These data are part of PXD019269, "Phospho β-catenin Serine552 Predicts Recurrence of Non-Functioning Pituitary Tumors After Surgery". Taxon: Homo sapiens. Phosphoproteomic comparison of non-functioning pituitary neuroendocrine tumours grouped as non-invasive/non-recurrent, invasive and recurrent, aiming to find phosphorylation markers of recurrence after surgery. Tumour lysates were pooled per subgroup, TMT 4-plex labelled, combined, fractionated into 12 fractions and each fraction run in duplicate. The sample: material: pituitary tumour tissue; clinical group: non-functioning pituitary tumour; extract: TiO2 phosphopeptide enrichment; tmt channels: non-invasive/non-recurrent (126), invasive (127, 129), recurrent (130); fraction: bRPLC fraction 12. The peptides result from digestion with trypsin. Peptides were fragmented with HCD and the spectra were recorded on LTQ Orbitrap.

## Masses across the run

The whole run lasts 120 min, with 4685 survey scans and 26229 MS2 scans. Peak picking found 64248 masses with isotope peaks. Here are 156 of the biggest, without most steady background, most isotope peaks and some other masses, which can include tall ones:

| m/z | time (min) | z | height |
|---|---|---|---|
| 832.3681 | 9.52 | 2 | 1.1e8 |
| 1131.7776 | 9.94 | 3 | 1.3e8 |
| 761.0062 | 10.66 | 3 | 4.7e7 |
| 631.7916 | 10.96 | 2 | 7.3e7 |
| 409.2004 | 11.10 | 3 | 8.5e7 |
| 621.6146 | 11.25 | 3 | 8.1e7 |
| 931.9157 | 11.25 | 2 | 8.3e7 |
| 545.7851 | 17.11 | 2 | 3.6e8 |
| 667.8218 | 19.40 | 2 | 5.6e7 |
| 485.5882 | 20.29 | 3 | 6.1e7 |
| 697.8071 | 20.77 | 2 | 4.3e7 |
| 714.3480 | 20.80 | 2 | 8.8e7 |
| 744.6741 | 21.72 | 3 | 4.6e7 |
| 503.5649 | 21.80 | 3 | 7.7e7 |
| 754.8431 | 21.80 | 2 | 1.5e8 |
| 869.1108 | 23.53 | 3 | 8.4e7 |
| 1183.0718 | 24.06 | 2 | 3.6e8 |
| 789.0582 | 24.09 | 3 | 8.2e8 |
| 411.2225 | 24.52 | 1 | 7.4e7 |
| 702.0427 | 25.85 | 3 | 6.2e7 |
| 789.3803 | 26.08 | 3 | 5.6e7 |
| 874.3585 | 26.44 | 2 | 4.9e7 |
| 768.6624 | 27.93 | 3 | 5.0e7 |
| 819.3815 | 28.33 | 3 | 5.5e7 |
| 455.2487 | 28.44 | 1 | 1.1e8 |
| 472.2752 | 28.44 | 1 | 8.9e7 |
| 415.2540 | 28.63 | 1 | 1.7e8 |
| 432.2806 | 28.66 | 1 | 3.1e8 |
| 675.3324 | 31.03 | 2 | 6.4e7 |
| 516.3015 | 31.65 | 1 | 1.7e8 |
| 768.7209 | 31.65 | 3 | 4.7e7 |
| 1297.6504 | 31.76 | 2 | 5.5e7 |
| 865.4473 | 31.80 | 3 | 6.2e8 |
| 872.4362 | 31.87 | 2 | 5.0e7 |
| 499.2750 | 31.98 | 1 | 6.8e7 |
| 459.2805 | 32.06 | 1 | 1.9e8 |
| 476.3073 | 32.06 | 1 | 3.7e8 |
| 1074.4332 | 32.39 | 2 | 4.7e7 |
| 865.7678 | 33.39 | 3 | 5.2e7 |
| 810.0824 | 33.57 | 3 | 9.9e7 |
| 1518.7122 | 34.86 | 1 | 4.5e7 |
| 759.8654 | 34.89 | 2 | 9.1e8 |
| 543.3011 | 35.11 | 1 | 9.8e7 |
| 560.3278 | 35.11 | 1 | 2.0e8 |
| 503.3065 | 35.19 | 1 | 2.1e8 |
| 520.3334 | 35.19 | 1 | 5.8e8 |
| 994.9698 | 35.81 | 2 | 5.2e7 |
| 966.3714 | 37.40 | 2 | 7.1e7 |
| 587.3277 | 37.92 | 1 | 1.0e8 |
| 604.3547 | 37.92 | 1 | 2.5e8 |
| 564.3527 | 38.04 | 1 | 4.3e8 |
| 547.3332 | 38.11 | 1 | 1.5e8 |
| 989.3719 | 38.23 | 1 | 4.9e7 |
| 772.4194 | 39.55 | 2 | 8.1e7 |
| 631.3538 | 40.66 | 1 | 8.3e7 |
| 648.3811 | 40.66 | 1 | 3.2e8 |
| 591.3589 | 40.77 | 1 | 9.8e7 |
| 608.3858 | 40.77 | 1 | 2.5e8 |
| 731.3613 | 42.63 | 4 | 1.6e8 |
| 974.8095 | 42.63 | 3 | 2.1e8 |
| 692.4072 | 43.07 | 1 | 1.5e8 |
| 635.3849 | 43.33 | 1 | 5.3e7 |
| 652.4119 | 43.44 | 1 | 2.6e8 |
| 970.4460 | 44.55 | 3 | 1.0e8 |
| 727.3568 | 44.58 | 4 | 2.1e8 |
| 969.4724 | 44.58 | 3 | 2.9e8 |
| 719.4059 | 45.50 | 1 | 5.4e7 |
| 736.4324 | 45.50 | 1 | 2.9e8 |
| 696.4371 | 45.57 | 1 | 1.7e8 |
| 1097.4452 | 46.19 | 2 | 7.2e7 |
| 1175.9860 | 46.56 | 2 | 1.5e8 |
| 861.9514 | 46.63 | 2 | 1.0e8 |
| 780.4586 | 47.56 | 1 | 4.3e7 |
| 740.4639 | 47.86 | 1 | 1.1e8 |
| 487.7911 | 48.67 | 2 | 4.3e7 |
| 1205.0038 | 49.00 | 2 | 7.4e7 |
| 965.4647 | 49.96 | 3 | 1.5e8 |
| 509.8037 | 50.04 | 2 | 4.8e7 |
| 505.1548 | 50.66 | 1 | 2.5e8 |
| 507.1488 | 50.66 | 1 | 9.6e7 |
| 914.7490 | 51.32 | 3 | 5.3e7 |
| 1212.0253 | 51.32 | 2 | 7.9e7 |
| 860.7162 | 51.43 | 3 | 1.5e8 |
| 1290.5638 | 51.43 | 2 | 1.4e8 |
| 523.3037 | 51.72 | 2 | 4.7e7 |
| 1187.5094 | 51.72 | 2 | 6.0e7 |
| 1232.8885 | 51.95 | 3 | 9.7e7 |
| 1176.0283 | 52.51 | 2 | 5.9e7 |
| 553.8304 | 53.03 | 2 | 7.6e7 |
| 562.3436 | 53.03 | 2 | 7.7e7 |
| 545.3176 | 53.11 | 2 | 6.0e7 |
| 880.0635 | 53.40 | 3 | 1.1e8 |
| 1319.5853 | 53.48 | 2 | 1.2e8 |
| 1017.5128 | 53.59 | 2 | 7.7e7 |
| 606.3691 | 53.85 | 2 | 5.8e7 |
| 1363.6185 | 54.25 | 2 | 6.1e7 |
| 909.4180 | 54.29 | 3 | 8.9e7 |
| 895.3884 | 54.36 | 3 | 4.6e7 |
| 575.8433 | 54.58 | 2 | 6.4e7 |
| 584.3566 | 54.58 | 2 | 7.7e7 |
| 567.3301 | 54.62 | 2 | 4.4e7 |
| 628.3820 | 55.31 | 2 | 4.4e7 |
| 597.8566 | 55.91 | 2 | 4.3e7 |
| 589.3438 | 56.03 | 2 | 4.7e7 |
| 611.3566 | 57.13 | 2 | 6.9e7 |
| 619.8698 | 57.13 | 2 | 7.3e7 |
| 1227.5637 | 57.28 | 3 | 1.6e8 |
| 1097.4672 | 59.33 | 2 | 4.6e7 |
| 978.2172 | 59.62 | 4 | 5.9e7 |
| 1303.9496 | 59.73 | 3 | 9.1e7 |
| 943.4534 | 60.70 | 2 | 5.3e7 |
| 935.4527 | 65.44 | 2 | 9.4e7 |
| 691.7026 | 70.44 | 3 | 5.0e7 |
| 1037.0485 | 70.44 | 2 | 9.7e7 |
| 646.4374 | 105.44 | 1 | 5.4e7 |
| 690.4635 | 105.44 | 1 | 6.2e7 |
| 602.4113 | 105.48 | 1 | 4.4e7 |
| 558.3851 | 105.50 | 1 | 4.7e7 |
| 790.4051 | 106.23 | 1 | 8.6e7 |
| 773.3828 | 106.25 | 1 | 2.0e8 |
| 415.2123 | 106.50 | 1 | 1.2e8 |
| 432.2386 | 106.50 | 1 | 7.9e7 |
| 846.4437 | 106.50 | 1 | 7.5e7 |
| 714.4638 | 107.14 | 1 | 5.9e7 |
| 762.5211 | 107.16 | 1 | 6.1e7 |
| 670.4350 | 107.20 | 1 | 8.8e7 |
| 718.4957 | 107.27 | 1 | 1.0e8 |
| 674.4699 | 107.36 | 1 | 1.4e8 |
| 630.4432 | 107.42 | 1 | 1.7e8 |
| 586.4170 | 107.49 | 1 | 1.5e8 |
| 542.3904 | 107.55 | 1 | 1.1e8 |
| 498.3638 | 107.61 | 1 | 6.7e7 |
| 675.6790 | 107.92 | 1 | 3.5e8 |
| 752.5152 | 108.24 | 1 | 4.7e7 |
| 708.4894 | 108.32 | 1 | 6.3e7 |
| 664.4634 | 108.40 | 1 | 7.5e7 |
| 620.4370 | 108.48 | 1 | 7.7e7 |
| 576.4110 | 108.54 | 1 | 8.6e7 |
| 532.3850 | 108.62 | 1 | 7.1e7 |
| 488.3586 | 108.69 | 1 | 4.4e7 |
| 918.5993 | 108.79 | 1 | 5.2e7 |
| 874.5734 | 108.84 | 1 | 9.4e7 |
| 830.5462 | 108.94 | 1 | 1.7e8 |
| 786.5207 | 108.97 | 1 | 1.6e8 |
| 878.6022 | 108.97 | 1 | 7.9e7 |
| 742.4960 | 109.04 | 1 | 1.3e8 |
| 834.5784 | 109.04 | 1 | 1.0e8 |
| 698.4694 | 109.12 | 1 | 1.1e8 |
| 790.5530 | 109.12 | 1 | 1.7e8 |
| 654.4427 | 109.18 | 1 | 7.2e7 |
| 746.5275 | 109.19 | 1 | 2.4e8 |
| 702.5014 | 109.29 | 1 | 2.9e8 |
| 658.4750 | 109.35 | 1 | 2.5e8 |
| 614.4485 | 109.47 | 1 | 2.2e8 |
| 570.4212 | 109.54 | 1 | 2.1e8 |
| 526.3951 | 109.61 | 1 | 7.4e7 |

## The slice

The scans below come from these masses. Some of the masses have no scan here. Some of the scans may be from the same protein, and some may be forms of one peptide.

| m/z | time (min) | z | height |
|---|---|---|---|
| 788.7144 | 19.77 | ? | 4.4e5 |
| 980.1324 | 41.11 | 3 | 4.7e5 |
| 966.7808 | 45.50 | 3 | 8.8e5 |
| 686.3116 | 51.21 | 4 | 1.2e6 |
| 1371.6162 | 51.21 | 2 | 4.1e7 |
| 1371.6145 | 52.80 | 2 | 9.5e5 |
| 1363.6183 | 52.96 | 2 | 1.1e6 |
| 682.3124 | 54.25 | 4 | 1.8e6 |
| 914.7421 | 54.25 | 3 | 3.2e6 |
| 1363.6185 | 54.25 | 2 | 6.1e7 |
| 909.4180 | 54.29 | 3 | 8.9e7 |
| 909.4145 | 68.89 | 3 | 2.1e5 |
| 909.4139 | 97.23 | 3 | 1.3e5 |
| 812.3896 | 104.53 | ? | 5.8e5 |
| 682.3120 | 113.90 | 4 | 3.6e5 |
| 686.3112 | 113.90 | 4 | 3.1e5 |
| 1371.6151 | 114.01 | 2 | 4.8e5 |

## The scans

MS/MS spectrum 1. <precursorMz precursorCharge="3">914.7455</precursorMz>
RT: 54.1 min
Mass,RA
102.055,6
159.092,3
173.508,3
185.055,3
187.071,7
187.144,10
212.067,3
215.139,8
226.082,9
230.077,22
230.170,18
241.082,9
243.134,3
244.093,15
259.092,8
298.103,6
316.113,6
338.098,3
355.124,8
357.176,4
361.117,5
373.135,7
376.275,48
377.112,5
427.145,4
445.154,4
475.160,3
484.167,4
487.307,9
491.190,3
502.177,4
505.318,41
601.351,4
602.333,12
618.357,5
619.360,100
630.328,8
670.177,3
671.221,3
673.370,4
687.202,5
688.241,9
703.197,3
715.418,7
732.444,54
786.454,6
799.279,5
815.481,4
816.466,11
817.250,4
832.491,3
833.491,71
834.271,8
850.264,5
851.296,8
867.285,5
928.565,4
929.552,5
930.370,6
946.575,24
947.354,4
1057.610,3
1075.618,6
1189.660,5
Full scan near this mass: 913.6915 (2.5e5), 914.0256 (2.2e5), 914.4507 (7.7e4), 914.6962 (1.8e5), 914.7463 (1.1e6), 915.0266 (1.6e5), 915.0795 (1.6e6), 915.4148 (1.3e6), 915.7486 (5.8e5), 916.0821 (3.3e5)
Leading candidate: DNM[+15.9949]NDNFLEGEEENELTLNEK[+229.1629] (0.99)
Peak labels: y_3 619.36, y_5 833.49, y_4 732.44, y_1 376.28, y_2 505.32, y_6 946.58, b_2 230.08, whole tag 230.17, int(EN) 244.09, y_3-NH3 602.33, y_5-NH3 816.47, int(LT-CO) 187.14, int(EN-H2O) 226.08, int(EE-H2O) 241.08, y_2-H2O 487.31, int(EE) 259.09, int(EEN-H2O) 355.12, int(LT) 215.14, int(EG) 187.07, y_4-NH3 715.42, int(EEN) 373.14, imm E 102.06, y_7 1075.62, int(EGE) 316.11, int(EGE-H2O) 298.10, y_6-NH3 929.55, b_7 867.29, b_3 377.11, y_8 1189.66, b_7-NH3 850.26, y_6-H2O 928.57, y_3-H2O 601.35, int(NEL) 357.18, y_5-H2O 815.48, int(EGEE) 445.15, int(EEEN) 502.18, int(LE) 243.13, b_6-NH3 703.20, b_2-H2O 212.07, int(NDNF) 491.19, y_7-H2O 1057.61

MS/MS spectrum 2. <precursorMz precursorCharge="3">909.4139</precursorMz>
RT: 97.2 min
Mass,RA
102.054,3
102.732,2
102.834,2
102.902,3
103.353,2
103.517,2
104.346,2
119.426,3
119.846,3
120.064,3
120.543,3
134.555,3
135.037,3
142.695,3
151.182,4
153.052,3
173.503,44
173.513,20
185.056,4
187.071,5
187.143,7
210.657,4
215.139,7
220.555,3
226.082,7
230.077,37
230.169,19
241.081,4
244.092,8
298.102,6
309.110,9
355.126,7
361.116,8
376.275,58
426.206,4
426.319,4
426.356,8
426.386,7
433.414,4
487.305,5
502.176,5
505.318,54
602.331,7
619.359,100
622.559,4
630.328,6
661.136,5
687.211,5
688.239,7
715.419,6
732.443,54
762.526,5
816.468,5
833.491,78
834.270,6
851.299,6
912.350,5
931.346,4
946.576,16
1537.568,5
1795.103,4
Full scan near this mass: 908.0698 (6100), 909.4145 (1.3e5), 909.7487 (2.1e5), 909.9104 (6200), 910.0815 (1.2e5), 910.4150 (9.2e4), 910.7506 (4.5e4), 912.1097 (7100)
Relative to scan 1, the neutral mass is about 15.99 Da lighter. Shared peaks include scan 1's b_2, y_1, y_2, y_3, y_4, y_5 and y_6. Moved by the same mass: scan 1's b_3 to 361.12, b_7 to 851.30.
Leading candidate: DNMNDNFLEGEEENELTLNEK[+229.1629] (0.99)
Peak labels: y_3 619.36, y_5 833.49, y_1 376.28, y_2 505.32, y_4 732.44, b_2 230.08, whole tag 230.17, y_6 946.58, int(EN) 244.09, b_3 361.12, int(EN-H2O) 226.08, int(LT) 215.14, int(LT-CO) 187.14, y_3-NH3 602.33, b_7-NH3 834.27, y_4-NH3 715.42, b_7 851.30, b_13 1537.57, int(EEEN) 502.18, y_5-NH3 816.47, int(EG) 187.07, y_2-H2O 487.31, imm E 102.05

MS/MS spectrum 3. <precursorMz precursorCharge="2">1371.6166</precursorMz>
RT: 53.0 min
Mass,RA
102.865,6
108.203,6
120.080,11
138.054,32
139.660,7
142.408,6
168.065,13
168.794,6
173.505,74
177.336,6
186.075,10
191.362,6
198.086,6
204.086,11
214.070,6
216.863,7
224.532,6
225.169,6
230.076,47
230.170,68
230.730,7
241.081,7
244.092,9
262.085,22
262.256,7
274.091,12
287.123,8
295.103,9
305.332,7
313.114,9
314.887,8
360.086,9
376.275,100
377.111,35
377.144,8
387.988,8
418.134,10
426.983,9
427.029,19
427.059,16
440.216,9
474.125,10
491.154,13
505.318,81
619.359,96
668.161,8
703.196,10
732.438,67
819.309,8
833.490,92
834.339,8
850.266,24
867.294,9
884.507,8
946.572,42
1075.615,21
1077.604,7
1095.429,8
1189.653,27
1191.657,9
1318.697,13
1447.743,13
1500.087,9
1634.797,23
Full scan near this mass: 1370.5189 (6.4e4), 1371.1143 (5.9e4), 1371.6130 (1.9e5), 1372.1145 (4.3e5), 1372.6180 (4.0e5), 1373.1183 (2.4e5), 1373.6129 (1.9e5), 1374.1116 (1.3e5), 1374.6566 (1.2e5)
Same neutral mass as scan 1, in a different charge state. The peaks in common include that scan's y_1, y_2, y_3, y_4, y_5, y_6, y_7 and y_8.
Leading candidate: DNM[+15.9949]NDNFLEGEEENELTLNEK[+229.1629] (0.99)
Peak labels: y_1 376.28, y_3 619.36, y_5 833.49, y_2 505.32, whole tag 230.17, y_4 732.44, b_2 230.08, y_6 946.57, b_3 377.11, y_8 1189.65, b_7-NH3 850.27, int(NM[+15.9949]) 262.09, y_7 1075.62, y_10 1447.74, y_9 1318.70, b_4 491.15, imm F 120.08, b_6-NH3 703.20, b_4-NH3 474.13, b_7 867.29, b_3-CH4SO 313.11, int(EN) 244.09, b_3-NH3 360.09, int(DNF) 377.14

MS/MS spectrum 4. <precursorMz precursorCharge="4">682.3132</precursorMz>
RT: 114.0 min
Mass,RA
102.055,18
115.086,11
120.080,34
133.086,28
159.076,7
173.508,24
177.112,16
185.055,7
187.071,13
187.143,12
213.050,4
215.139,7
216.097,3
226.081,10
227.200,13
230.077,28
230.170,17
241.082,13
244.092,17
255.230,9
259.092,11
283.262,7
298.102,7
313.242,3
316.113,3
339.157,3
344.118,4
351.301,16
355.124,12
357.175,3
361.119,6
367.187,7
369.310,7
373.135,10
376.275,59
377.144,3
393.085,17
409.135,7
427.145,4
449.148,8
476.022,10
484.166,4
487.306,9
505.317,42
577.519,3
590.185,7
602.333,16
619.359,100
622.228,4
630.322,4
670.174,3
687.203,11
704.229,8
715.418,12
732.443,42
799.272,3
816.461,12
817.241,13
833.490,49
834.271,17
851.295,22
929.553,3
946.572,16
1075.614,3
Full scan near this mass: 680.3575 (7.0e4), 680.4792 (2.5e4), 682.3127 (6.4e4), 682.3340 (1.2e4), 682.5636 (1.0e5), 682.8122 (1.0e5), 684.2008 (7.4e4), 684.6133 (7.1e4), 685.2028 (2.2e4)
The same neutral mass as scan 2, at another charge, but 17 min later. The peaks in common include that scan's b_3, b_7, y_1, y_2, y_3, y_4, y_5 and y_6.
Leading candidate: DNMNDNFLEGEEENELTLNEK[+229.1629] (0.99)
Peak labels: y_3 619.36, y_1 376.28, y_5 833.49, y_2 505.32, y_4 732.44, imm F 120.08, b_2 230.08, b_7 851.30, imm E 102.06, whole tag 230.17, b_7-NH3 834.27, int(EN) 244.09, y_6 946.57, y_3-NH3 602.33, int(EE-H2O) 241.08, int(EG) 187.07, y_4-NH3 715.42, y_5-NH3 816.46, int(LT-CO) 187.14, int(EEN-H2O) 355.12, b_6-NH3 687.20, int(EE) 259.09, int(EN-H2O) 226.08, int(EEN) 373.14, y_2-H2O 487.31, b_6 704.23, b_5 590.19, int(EG-CO) 159.08, int(LT) 215.14, int(EGE-H2O) 298.10, b_3 361.12, int(NDN) 344.12, b_2-NH3 213.05, y_6-NH3 929.55, int(EGE) 316.11, int(NEL) 357.18, int(EN-CO) 216.10, int(DNF) 377.14, y_7 1075.61

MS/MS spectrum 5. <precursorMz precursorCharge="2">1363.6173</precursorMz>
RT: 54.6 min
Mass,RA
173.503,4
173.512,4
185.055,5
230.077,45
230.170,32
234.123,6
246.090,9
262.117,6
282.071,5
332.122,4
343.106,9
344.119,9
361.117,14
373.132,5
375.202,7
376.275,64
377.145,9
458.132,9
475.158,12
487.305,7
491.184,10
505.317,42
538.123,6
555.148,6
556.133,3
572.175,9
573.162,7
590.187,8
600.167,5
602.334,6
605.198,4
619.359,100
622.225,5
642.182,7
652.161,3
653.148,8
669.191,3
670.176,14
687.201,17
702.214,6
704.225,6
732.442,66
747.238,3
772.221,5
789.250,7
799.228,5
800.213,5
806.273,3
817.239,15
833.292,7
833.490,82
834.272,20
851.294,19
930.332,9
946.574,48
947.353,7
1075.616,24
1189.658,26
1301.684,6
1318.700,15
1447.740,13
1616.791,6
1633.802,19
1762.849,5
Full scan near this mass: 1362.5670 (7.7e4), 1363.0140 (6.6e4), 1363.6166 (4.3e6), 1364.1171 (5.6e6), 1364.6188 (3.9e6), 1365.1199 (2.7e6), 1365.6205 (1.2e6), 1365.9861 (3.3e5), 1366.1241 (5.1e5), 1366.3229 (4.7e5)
Same neutral mass as scan 2, at another charge, but 43 min earlier. Recurring here: that scan's b_3, b_7, y_1, y_2, y_3, y_4, y_5 and y_6.
Leading candidate: DNMNDNFLEGEEENELTLNEK[+229.1629] (0.99)
Peak labels: y_3 619.36, y_5 833.49, y_4 732.44, y_1 376.28, y_6 946.57, b_2 230.08, y_2 505.32, whole tag 230.17, y_8 1189.66, y_7 1075.62, b_7-NH3 834.27, b_7 851.29, y_12 1633.80, b_6-NH3 687.20, y_9 1318.70, b_3 361.12, y_10 1447.74, b_4 475.16, int(NDNF) 491.18, int(NM) 246.09, b_4-NH3 458.13, int(DNF) 377.15, int(NDN) 344.12, b_3-H2O 343.11, b_5-H2O 572.18, b_5 590.19, int(NFL) 375.20, b_7-H2O 833.29, y_2-H2O 487.31, b_5-NH3 573.16, b_8-NH3 947.35, int(NF-CO) 234.12, y_3-NH3 602.33, int(NF) 262.12, y_12-NH3 1616.79, y_9-NH3 1301.68, b_6 704.23, y_13 1762.85, int(EEN) 373.13

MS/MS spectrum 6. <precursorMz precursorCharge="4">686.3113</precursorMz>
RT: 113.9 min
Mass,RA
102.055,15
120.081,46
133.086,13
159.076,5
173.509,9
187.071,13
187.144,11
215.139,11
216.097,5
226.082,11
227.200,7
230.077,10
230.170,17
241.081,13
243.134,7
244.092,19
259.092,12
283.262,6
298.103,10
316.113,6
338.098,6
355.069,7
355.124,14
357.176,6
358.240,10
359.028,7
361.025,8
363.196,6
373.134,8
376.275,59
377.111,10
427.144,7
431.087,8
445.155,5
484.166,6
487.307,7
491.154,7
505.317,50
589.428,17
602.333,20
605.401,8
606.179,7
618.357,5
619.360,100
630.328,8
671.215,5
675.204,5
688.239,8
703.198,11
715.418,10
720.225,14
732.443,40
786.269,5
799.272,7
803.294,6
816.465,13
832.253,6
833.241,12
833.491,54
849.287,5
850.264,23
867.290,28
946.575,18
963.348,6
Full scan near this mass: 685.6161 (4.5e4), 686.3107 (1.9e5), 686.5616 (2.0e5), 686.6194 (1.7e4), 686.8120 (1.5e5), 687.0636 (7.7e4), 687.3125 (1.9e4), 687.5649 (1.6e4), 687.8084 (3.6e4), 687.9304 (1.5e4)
Same neutral mass as scan 1, at another charge, but 60 min later. Shared peaks include that scan's b_3, b_7, y_1, y_2, y_3, y_4, y_5 and y_6.
Leading candidate: DNM[+15.9949]NDNFLEGEEENELTLNEK[+229.1629] (0.99)
Peak labels: y_3 619.36, y_1 376.28, y_5 833.49, y_2 505.32, imm F 120.08, y_4 732.44, b_7 867.29, b_7-NH3 850.26, y_3-NH3 602.33, int(EN) 244.09, y_6 946.58, whole tag 230.17, imm E 102.06, b_6 720.23, int(EEN-H2O) 355.12, int(EG) 187.07, int(EE-H2O) 241.08, y_5-NH3 816.47, int(EE) 259.09, int(EN-H2O) 226.08, b_6-NH3 703.20, int(LT-CO) 187.14, int(LT) 215.14, b_3 377.11, b_2 230.08, y_4-NH3 715.42, int(EGE-H2O) 298.10, int(EEN) 373.13, y_2-H2O 487.31, b_4 491.15, int(LE) 243.13, b_5 606.18, int(NEL) 357.18, int(EGE) 316.11, b_8-NH3 963.35, b_7-CH4SO 803.29, int(EGEE) 445.16, int(EG-CO) 159.08, b_7-H2O 849.29, int(EN-CO) 216.10

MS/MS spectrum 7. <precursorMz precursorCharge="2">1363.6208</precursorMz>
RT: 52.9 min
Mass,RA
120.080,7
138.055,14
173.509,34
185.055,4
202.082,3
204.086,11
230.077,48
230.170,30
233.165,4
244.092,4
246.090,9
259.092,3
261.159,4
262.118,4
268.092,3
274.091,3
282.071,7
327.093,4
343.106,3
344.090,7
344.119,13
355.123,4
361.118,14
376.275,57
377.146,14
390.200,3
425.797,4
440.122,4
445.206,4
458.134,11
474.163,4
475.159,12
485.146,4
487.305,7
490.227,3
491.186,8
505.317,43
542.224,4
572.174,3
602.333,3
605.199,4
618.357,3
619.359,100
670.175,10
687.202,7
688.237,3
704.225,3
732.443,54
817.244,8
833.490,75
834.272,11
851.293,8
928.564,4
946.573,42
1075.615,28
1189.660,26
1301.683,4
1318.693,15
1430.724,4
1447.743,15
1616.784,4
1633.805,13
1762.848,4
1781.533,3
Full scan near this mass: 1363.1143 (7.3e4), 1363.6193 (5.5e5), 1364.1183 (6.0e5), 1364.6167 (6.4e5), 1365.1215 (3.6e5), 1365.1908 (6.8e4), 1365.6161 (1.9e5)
The same neutral mass as scan 4, at another charge, but 61 min earlier. Shared peaks include scan 4's b_7, y_1, y_2, y_3, y_4, y_5, y_6 and y_7.
Leading candidate: DNMNDNFLEGEEENELTLNEK[+229.1629] (0.99)
Peak labels: y_3 619.36, y_5 833.49, y_1 376.28, y_4 732.44, b_2 230.08, y_2 505.32, y_6 946.57, whole tag 230.17, y_7 1075.62, y_8 1189.66, y_10 1447.74, y_9 1318.69, int(DNF) 377.15, b_3 361.12, int(NDN) 344.12, y_12 1633.81, b_4 475.16, b_7-NH3 834.27, b_4-NH3 458.13, int(NM) 246.09, b_7 851.29, int(NDNF) 491.19, b_6-NH3 687.20, y_2-H2O 487.31, b_3-NH3 344.09, imm F 120.08, y_13 1762.85, y_6-H2O 928.56, int(NF) 262.12, int(FL) 261.16, int(EN) 244.09, y_9-NH3 1301.68, int(FL-CO) 233.17, y_12-NH3 1616.78, y_10-NH3 1430.72, b_5-H2O 572.17, y_3-NH3 602.33, int(FLE) 390.20, b_3-H2O 343.11, int(DNFL) 490.23, int(EE) 259.09, a_2 202.08, b_6 704.23

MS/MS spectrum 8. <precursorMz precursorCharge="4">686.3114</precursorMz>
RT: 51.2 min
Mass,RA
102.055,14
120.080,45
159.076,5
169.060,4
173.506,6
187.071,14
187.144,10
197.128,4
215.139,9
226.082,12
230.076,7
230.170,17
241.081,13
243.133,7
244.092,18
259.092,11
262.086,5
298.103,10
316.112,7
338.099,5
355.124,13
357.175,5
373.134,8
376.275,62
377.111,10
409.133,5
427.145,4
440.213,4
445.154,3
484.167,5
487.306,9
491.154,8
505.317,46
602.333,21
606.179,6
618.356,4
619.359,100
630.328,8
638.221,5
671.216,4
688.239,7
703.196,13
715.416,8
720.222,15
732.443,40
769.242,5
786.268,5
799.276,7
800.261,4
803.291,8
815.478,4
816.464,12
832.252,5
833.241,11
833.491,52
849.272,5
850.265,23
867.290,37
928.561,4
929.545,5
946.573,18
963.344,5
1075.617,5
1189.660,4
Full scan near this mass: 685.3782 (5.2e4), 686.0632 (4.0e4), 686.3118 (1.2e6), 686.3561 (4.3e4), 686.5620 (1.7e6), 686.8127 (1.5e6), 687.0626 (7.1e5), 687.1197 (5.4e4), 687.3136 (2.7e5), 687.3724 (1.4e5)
The same precursor as scan 6, but 63 min earlier. Shared peaks include that scan's b_6, b_7, y_1, y_2, y_3, y_4, y_5 and y_6.
Leading candidate: DNM[+15.9949]NDNFLEGEEENELTLNEK[+229.1629] (0.99)
Peak labels: y_3 619.36, y_1 376.28, y_5 833.49, y_2 505.32, imm F 120.08, y_4 732.44, b_7 867.29, b_7-NH3 850.27, y_3-NH3 602.33, int(EN) 244.09, y_6 946.57, whole tag 230.17, b_6 720.22, int(EG) 187.07, imm E 102.06, int(EEN-H2O) 355.12, int(EE-H2O) 241.08, b_6-NH3 703.20, int(EN-H2O) 226.08, y_5-NH3 816.46, int(EE) 259.09, int(LT-CO) 187.14, int(EGE-H2O) 298.10, b_3 377.11, y_2-H2O 487.31, int(LT) 215.14, y_4-NH3 715.42, int(EEN) 373.13, b_7-CH4SO 803.29, b_4 491.15, int(LE) 243.13, b_2 230.08, int(EGE) 316.11, b_5 606.18, y_7 1075.62, int(EG-CO) 159.08, b_8-NH3 963.34, b_7-H2O 849.27, int(NM[+15.9949]) 262.09, int(NEL) 357.18, y_6-NH3 929.55, y_8 1189.66, y_6-H2O 928.56, int(LT-H2O) 197.13, int(EG-H2O) 169.06, y_5-H2O 815.48, int(EGEE) 445.15

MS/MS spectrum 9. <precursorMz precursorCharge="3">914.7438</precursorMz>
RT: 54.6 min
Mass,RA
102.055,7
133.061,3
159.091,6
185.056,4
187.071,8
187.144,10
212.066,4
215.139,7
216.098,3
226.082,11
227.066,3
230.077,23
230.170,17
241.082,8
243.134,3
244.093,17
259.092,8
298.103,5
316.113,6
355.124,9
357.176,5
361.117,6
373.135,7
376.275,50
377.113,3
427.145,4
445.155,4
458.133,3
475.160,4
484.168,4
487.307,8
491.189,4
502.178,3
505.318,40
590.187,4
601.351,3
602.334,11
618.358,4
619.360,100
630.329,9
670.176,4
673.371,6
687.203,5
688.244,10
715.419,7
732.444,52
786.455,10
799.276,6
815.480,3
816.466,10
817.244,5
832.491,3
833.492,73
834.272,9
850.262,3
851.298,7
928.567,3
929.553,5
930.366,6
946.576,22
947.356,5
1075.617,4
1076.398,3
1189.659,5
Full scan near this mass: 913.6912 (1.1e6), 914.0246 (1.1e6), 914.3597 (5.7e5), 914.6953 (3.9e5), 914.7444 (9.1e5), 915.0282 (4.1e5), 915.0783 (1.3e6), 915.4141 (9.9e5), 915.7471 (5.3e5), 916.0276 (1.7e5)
The same precursor as scan 1. The peaks in common include scan 1's y_1, y_2, y_3, y_4, y_5, y_6, y_7 and y_8.
Leading candidate: DNM[+15.9949]NDNFLEGEEENELTLNEK[+229.1629] (0.99)
Peak labels: y_3 619.36, y_5 833.49, y_4 732.44, y_1 376.28, y_2 505.32, b_2 230.08, y_6 946.58, int(EN) 244.09, whole tag 230.17, y_3-NH3 602.33, int(EN-H2O) 226.08, y_5-NH3 816.47, int(LT-CO) 187.14, int(EEN-H2O) 355.12, y_2-H2O 487.31, int(EE-H2O) 241.08, int(EG) 187.07, int(EE) 259.09, y_4-NH3 715.42, int(LT) 215.14, int(EEN) 373.14, imm E 102.06, int(EGE) 316.11, y_6-NH3 929.55, y_8 1189.66, int(EGE-H2O) 298.10, int(NEL) 357.18, y_7 1075.62, int(EGEE) 445.16, int(NDNF) 491.19, b_2-H2O 212.07, y_5-H2O 815.48, y_3-H2O 601.35, int(LE) 243.13, int(EEEN) 502.18, int(EN-CO) 216.10, y_6-H2O 928.57, b_7-NH3 850.26, b_3 377.11

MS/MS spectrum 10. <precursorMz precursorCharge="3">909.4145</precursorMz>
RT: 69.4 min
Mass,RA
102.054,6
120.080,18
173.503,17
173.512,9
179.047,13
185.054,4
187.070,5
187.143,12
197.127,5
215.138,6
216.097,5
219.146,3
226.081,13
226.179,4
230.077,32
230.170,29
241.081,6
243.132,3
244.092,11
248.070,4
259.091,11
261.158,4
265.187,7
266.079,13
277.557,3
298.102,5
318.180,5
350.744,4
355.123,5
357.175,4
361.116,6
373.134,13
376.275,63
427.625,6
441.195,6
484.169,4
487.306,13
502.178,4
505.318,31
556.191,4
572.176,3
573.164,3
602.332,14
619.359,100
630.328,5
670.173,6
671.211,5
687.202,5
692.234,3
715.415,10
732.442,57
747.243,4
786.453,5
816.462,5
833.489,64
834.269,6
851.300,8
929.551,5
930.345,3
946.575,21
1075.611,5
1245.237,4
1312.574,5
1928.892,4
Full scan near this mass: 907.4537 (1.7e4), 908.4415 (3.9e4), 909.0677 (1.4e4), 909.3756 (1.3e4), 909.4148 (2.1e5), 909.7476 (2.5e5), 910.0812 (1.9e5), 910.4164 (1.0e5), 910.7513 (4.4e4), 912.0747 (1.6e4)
The same neutral mass as scan 5, at another charge, but 15 min later. Shared peaks include scan 5's b_7, y_1, y_2, y_3, y_4, y_5, y_6 and y_7.
Leading candidate: DNMNDNFLEGEEENELTLNEK[+229.1629] (0.99)
Peak labels: y_3 619.36, y_5 833.49, y_1 376.28, y_4 732.44, b_2 230.08, y_2 505.32, whole tag 230.17, y_6 946.58, imm F 120.08, y_3-NH3 602.33, y_2-H2O 487.31, int(EEN) 373.13, int(EN-H2O) 226.08, int(LT-CO) 187.14, int(EE) 259.09, int(EN) 244.09, y_4-NH3 715.42, b_7 851.30, b_7-NH3 834.27, b_3 361.12, int(LT) 215.14, imm E 102.05, int(EE-H2O) 241.08, int(EG) 187.07, b_6-NH3 687.20, y_5-NH3 816.46, y_7 1075.61, int(LT-H2O) 197.13, int(EN-CO) 216.10, int(EEN-H2O) 355.12, y_6-NH3 929.55, int(NEL) 357.18, int(FL) 261.16, int(EEEN) 502.18, b_5-H2O 572.18, int(LE) 243.13, b_5-NH3 573.16

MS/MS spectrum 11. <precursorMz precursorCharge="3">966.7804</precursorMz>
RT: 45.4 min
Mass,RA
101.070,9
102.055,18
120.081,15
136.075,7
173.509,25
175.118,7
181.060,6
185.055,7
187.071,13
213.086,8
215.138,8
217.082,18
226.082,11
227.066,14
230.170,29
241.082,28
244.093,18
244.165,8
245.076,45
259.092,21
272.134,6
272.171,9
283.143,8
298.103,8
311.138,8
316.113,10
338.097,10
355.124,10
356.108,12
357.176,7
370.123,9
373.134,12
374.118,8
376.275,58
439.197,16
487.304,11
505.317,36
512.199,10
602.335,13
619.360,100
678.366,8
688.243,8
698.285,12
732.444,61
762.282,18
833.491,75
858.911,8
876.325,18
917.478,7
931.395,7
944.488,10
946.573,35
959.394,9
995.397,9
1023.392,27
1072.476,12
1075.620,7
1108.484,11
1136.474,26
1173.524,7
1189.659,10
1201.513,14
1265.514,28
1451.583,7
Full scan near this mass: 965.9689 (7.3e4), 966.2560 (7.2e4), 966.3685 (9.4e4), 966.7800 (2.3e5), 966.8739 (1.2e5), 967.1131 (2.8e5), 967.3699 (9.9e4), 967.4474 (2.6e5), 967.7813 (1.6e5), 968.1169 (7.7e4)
Compared with scan 3, this peptide measures about 156.10 Da heavier. Shared peaks include that scan's y_1, y_2, y_3, y_4, y_5, y_6, y_7 and y_8. Shifted by that mass: that scan's b_7 to 1023.39 (b_8 here).
Leading candidate: RDNM[+15.9949]NDNFLEGEEENELTLNEK[+229.1629] (0.99)
Peak labels: y_3 619.36, y_5 833.49, y_4 732.44, y_1 376.28, y_2 505.32, y_6 946.57, whole tag 230.17, int(EE-H2O) 241.08, b_10 1265.51, b_8 1023.39, b_9 1136.47, int(EE) 259.09, b_7 876.33, imm E 102.06, int(EN) 244.09, b_6 762.28, imm F 120.08, b_10-CH4SO 1201.51, int(EG) 187.07, y_3-NH3 602.34, b_9-CH4SO 1072.48, b_6-CH4SO 698.29, b_6-NH3^2+ 373.13, int(EN-H2O) 226.08, y_2-H2O 487.30, a_9 1108.48, y_8 1189.66, int(EGE) 316.11, b_8^2+ 512.20, a_8 995.40, b_8-CH4SO 959.39, int(EGE-H2O) 298.10, int(LT) 215.14, int(NEL) 357.18, b_12 1451.58, y_7 1075.62, b_2 272.13

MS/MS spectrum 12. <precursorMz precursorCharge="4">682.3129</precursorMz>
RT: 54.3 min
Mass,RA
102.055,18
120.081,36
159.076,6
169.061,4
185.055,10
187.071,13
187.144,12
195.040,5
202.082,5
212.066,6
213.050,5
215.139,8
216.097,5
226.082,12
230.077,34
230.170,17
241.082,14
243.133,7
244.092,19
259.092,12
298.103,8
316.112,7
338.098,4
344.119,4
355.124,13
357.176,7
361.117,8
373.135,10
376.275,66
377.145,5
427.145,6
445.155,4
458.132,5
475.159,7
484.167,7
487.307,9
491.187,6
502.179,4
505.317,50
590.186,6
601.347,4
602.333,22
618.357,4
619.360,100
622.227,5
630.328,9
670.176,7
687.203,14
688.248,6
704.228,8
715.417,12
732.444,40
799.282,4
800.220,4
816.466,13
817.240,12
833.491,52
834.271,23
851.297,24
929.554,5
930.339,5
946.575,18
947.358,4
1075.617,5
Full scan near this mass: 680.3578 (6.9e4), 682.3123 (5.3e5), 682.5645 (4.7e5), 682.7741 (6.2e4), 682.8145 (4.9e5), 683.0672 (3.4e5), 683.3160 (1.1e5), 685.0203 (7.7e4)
Same neutral mass as scan 10, in a different charge state, but 15 min earlier. Shared peaks include scan 10's b_7, y_1, y_2, y_3, y_4, y_5, y_6 and y_7.
Leading candidate: DNMNDNFLEGEEENELTLNEK[+229.1629] (0.99)
Peak labels: y_3 619.36, y_1 376.28, y_5 833.49, y_2 505.32, y_4 732.44, imm F 120.08, b_2 230.08, b_7 851.30, b_7-NH3 834.27, y_3-NH3 602.33, int(EN) 244.09, imm E 102.06, y_6 946.58, whole tag 230.17, b_6-NH3 687.20, int(EE-H2O) 241.08, int(EG) 187.07, int(EEN-H2O) 355.12, y_5-NH3 816.47, int(EN-H2O) 226.08, y_4-NH3 715.42, int(EE) 259.09, int(LT-CO) 187.14, int(EEN) 373.14, y_2-H2O 487.31, b_3 361.12, int(EGE-H2O) 298.10, int(LT) 215.14, b_6 704.23, b_4 475.16, int(NEL) 357.18, int(LE) 243.13, int(EGE) 316.11, int(NDNF) 491.19, b_5 590.19, b_2-H2O 212.07, int(EG-CO) 159.08, b_2-NH3 213.05, y_6-NH3 929.55, b_4-NH3 458.13, y_7 1075.62, int(DNF) 377.15, a_2 202.08, int(EN-CO) 216.10, int(EEEN) 502.18, int(EGEE) 445.16, b_8-NH3 947.36, int(NDN) 344.12, int(EG-H2O) 169.06, y_3-H2O 601.35

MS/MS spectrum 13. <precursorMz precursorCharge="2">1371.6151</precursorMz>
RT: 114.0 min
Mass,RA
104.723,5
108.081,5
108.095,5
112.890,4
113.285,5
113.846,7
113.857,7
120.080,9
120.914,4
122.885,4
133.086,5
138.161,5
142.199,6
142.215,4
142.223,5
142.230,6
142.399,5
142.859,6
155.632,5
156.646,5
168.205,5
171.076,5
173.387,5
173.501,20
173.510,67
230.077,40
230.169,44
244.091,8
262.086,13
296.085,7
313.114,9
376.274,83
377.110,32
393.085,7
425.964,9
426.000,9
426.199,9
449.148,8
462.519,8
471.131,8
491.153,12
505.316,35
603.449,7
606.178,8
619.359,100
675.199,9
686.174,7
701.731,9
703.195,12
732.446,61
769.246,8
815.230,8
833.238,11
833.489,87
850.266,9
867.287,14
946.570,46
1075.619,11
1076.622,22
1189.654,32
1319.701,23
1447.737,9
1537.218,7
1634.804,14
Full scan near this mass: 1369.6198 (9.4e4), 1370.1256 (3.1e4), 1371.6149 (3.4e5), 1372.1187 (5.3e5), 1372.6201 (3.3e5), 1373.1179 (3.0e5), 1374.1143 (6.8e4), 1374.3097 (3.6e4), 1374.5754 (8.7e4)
Same neutral mass as scan 6, at another charge and at about the same time. The peaks in common include that scan's b_5, b_7, y_1, y_2, y_3, y_4, y_5 and y_6.
Leading candidate: DNM[+15.9949]NDNFLEGEEENELTLNEK[+229.1629] (0.99)
Peak labels: y_3 619.36, y_5 833.49, y_1 376.27, y_4 732.45, y_6 946.57, whole tag 230.17, b_2 230.08, y_2 505.32, y_8 1189.65, b_3 377.11, b_7 867.29, int(NM[+15.9949]) 262.09, b_6-NH3 703.20, b_4 491.15, y_7 1075.62, imm F 120.08, b_7-NH3 850.27, y_10 1447.74, b_3-CH4SO 313.11, b_5 606.18, int(EN) 244.09

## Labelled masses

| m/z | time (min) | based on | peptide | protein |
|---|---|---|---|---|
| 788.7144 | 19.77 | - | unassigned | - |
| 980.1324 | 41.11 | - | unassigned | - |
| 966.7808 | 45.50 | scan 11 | RDNM[+15.9949]NDNFLEGEEENELTLNEK[+229.1629] | CHGB |
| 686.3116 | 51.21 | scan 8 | DNM[+15.9949]NDNFLEGEEENELTLNEK[+229.1629] | CHGB |
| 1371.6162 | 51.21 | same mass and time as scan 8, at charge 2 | DNM[+15.9949]NDNFLEGEEENELTLNEK[+229.1629] | CHGB |
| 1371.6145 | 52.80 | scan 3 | DNM[+15.9949]NDNFLEGEEENELTLNEK[+229.1629] | CHGB |
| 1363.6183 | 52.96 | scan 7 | DNMNDNFLEGEEENELTLNEK[+229.1629] | CHGB |
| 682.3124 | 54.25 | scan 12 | DNMNDNFLEGEEENELTLNEK[+229.1629] | CHGB |
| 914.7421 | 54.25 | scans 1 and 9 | DNM[+15.9949]NDNFLEGEEENELTLNEK[+229.1629] | CHGB |
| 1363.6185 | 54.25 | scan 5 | DNMNDNFLEGEEENELTLNEK[+229.1629] | CHGB |
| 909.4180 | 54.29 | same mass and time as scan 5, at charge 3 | DNMNDNFLEGEEENELTLNEK[+229.1629] | CHGB |
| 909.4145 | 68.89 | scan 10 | DNMNDNFLEGEEENELTLNEK[+229.1629] | CHGB |
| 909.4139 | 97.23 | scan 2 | DNMNDNFLEGEEENELTLNEK[+229.1629] | CHGB |
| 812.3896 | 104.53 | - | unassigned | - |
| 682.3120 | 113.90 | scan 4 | DNMNDNFLEGEEENELTLNEK[+229.1629] | CHGB |
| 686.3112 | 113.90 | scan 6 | DNM[+15.9949]NDNFLEGEEENELTLNEK[+229.1629] | CHGB |
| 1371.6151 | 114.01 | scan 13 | DNM[+15.9949]NDNFLEGEEENELTLNEK[+229.1629] | CHGB |

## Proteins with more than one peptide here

- Scans 1, 2, 3, 4, 5, 6, 7, 8, 9, 10, 11, 12 and 13: 2 peptides of Secretogranin-1 (CHGB, P05060). These scans cover residues 539-560 of its 677 residues.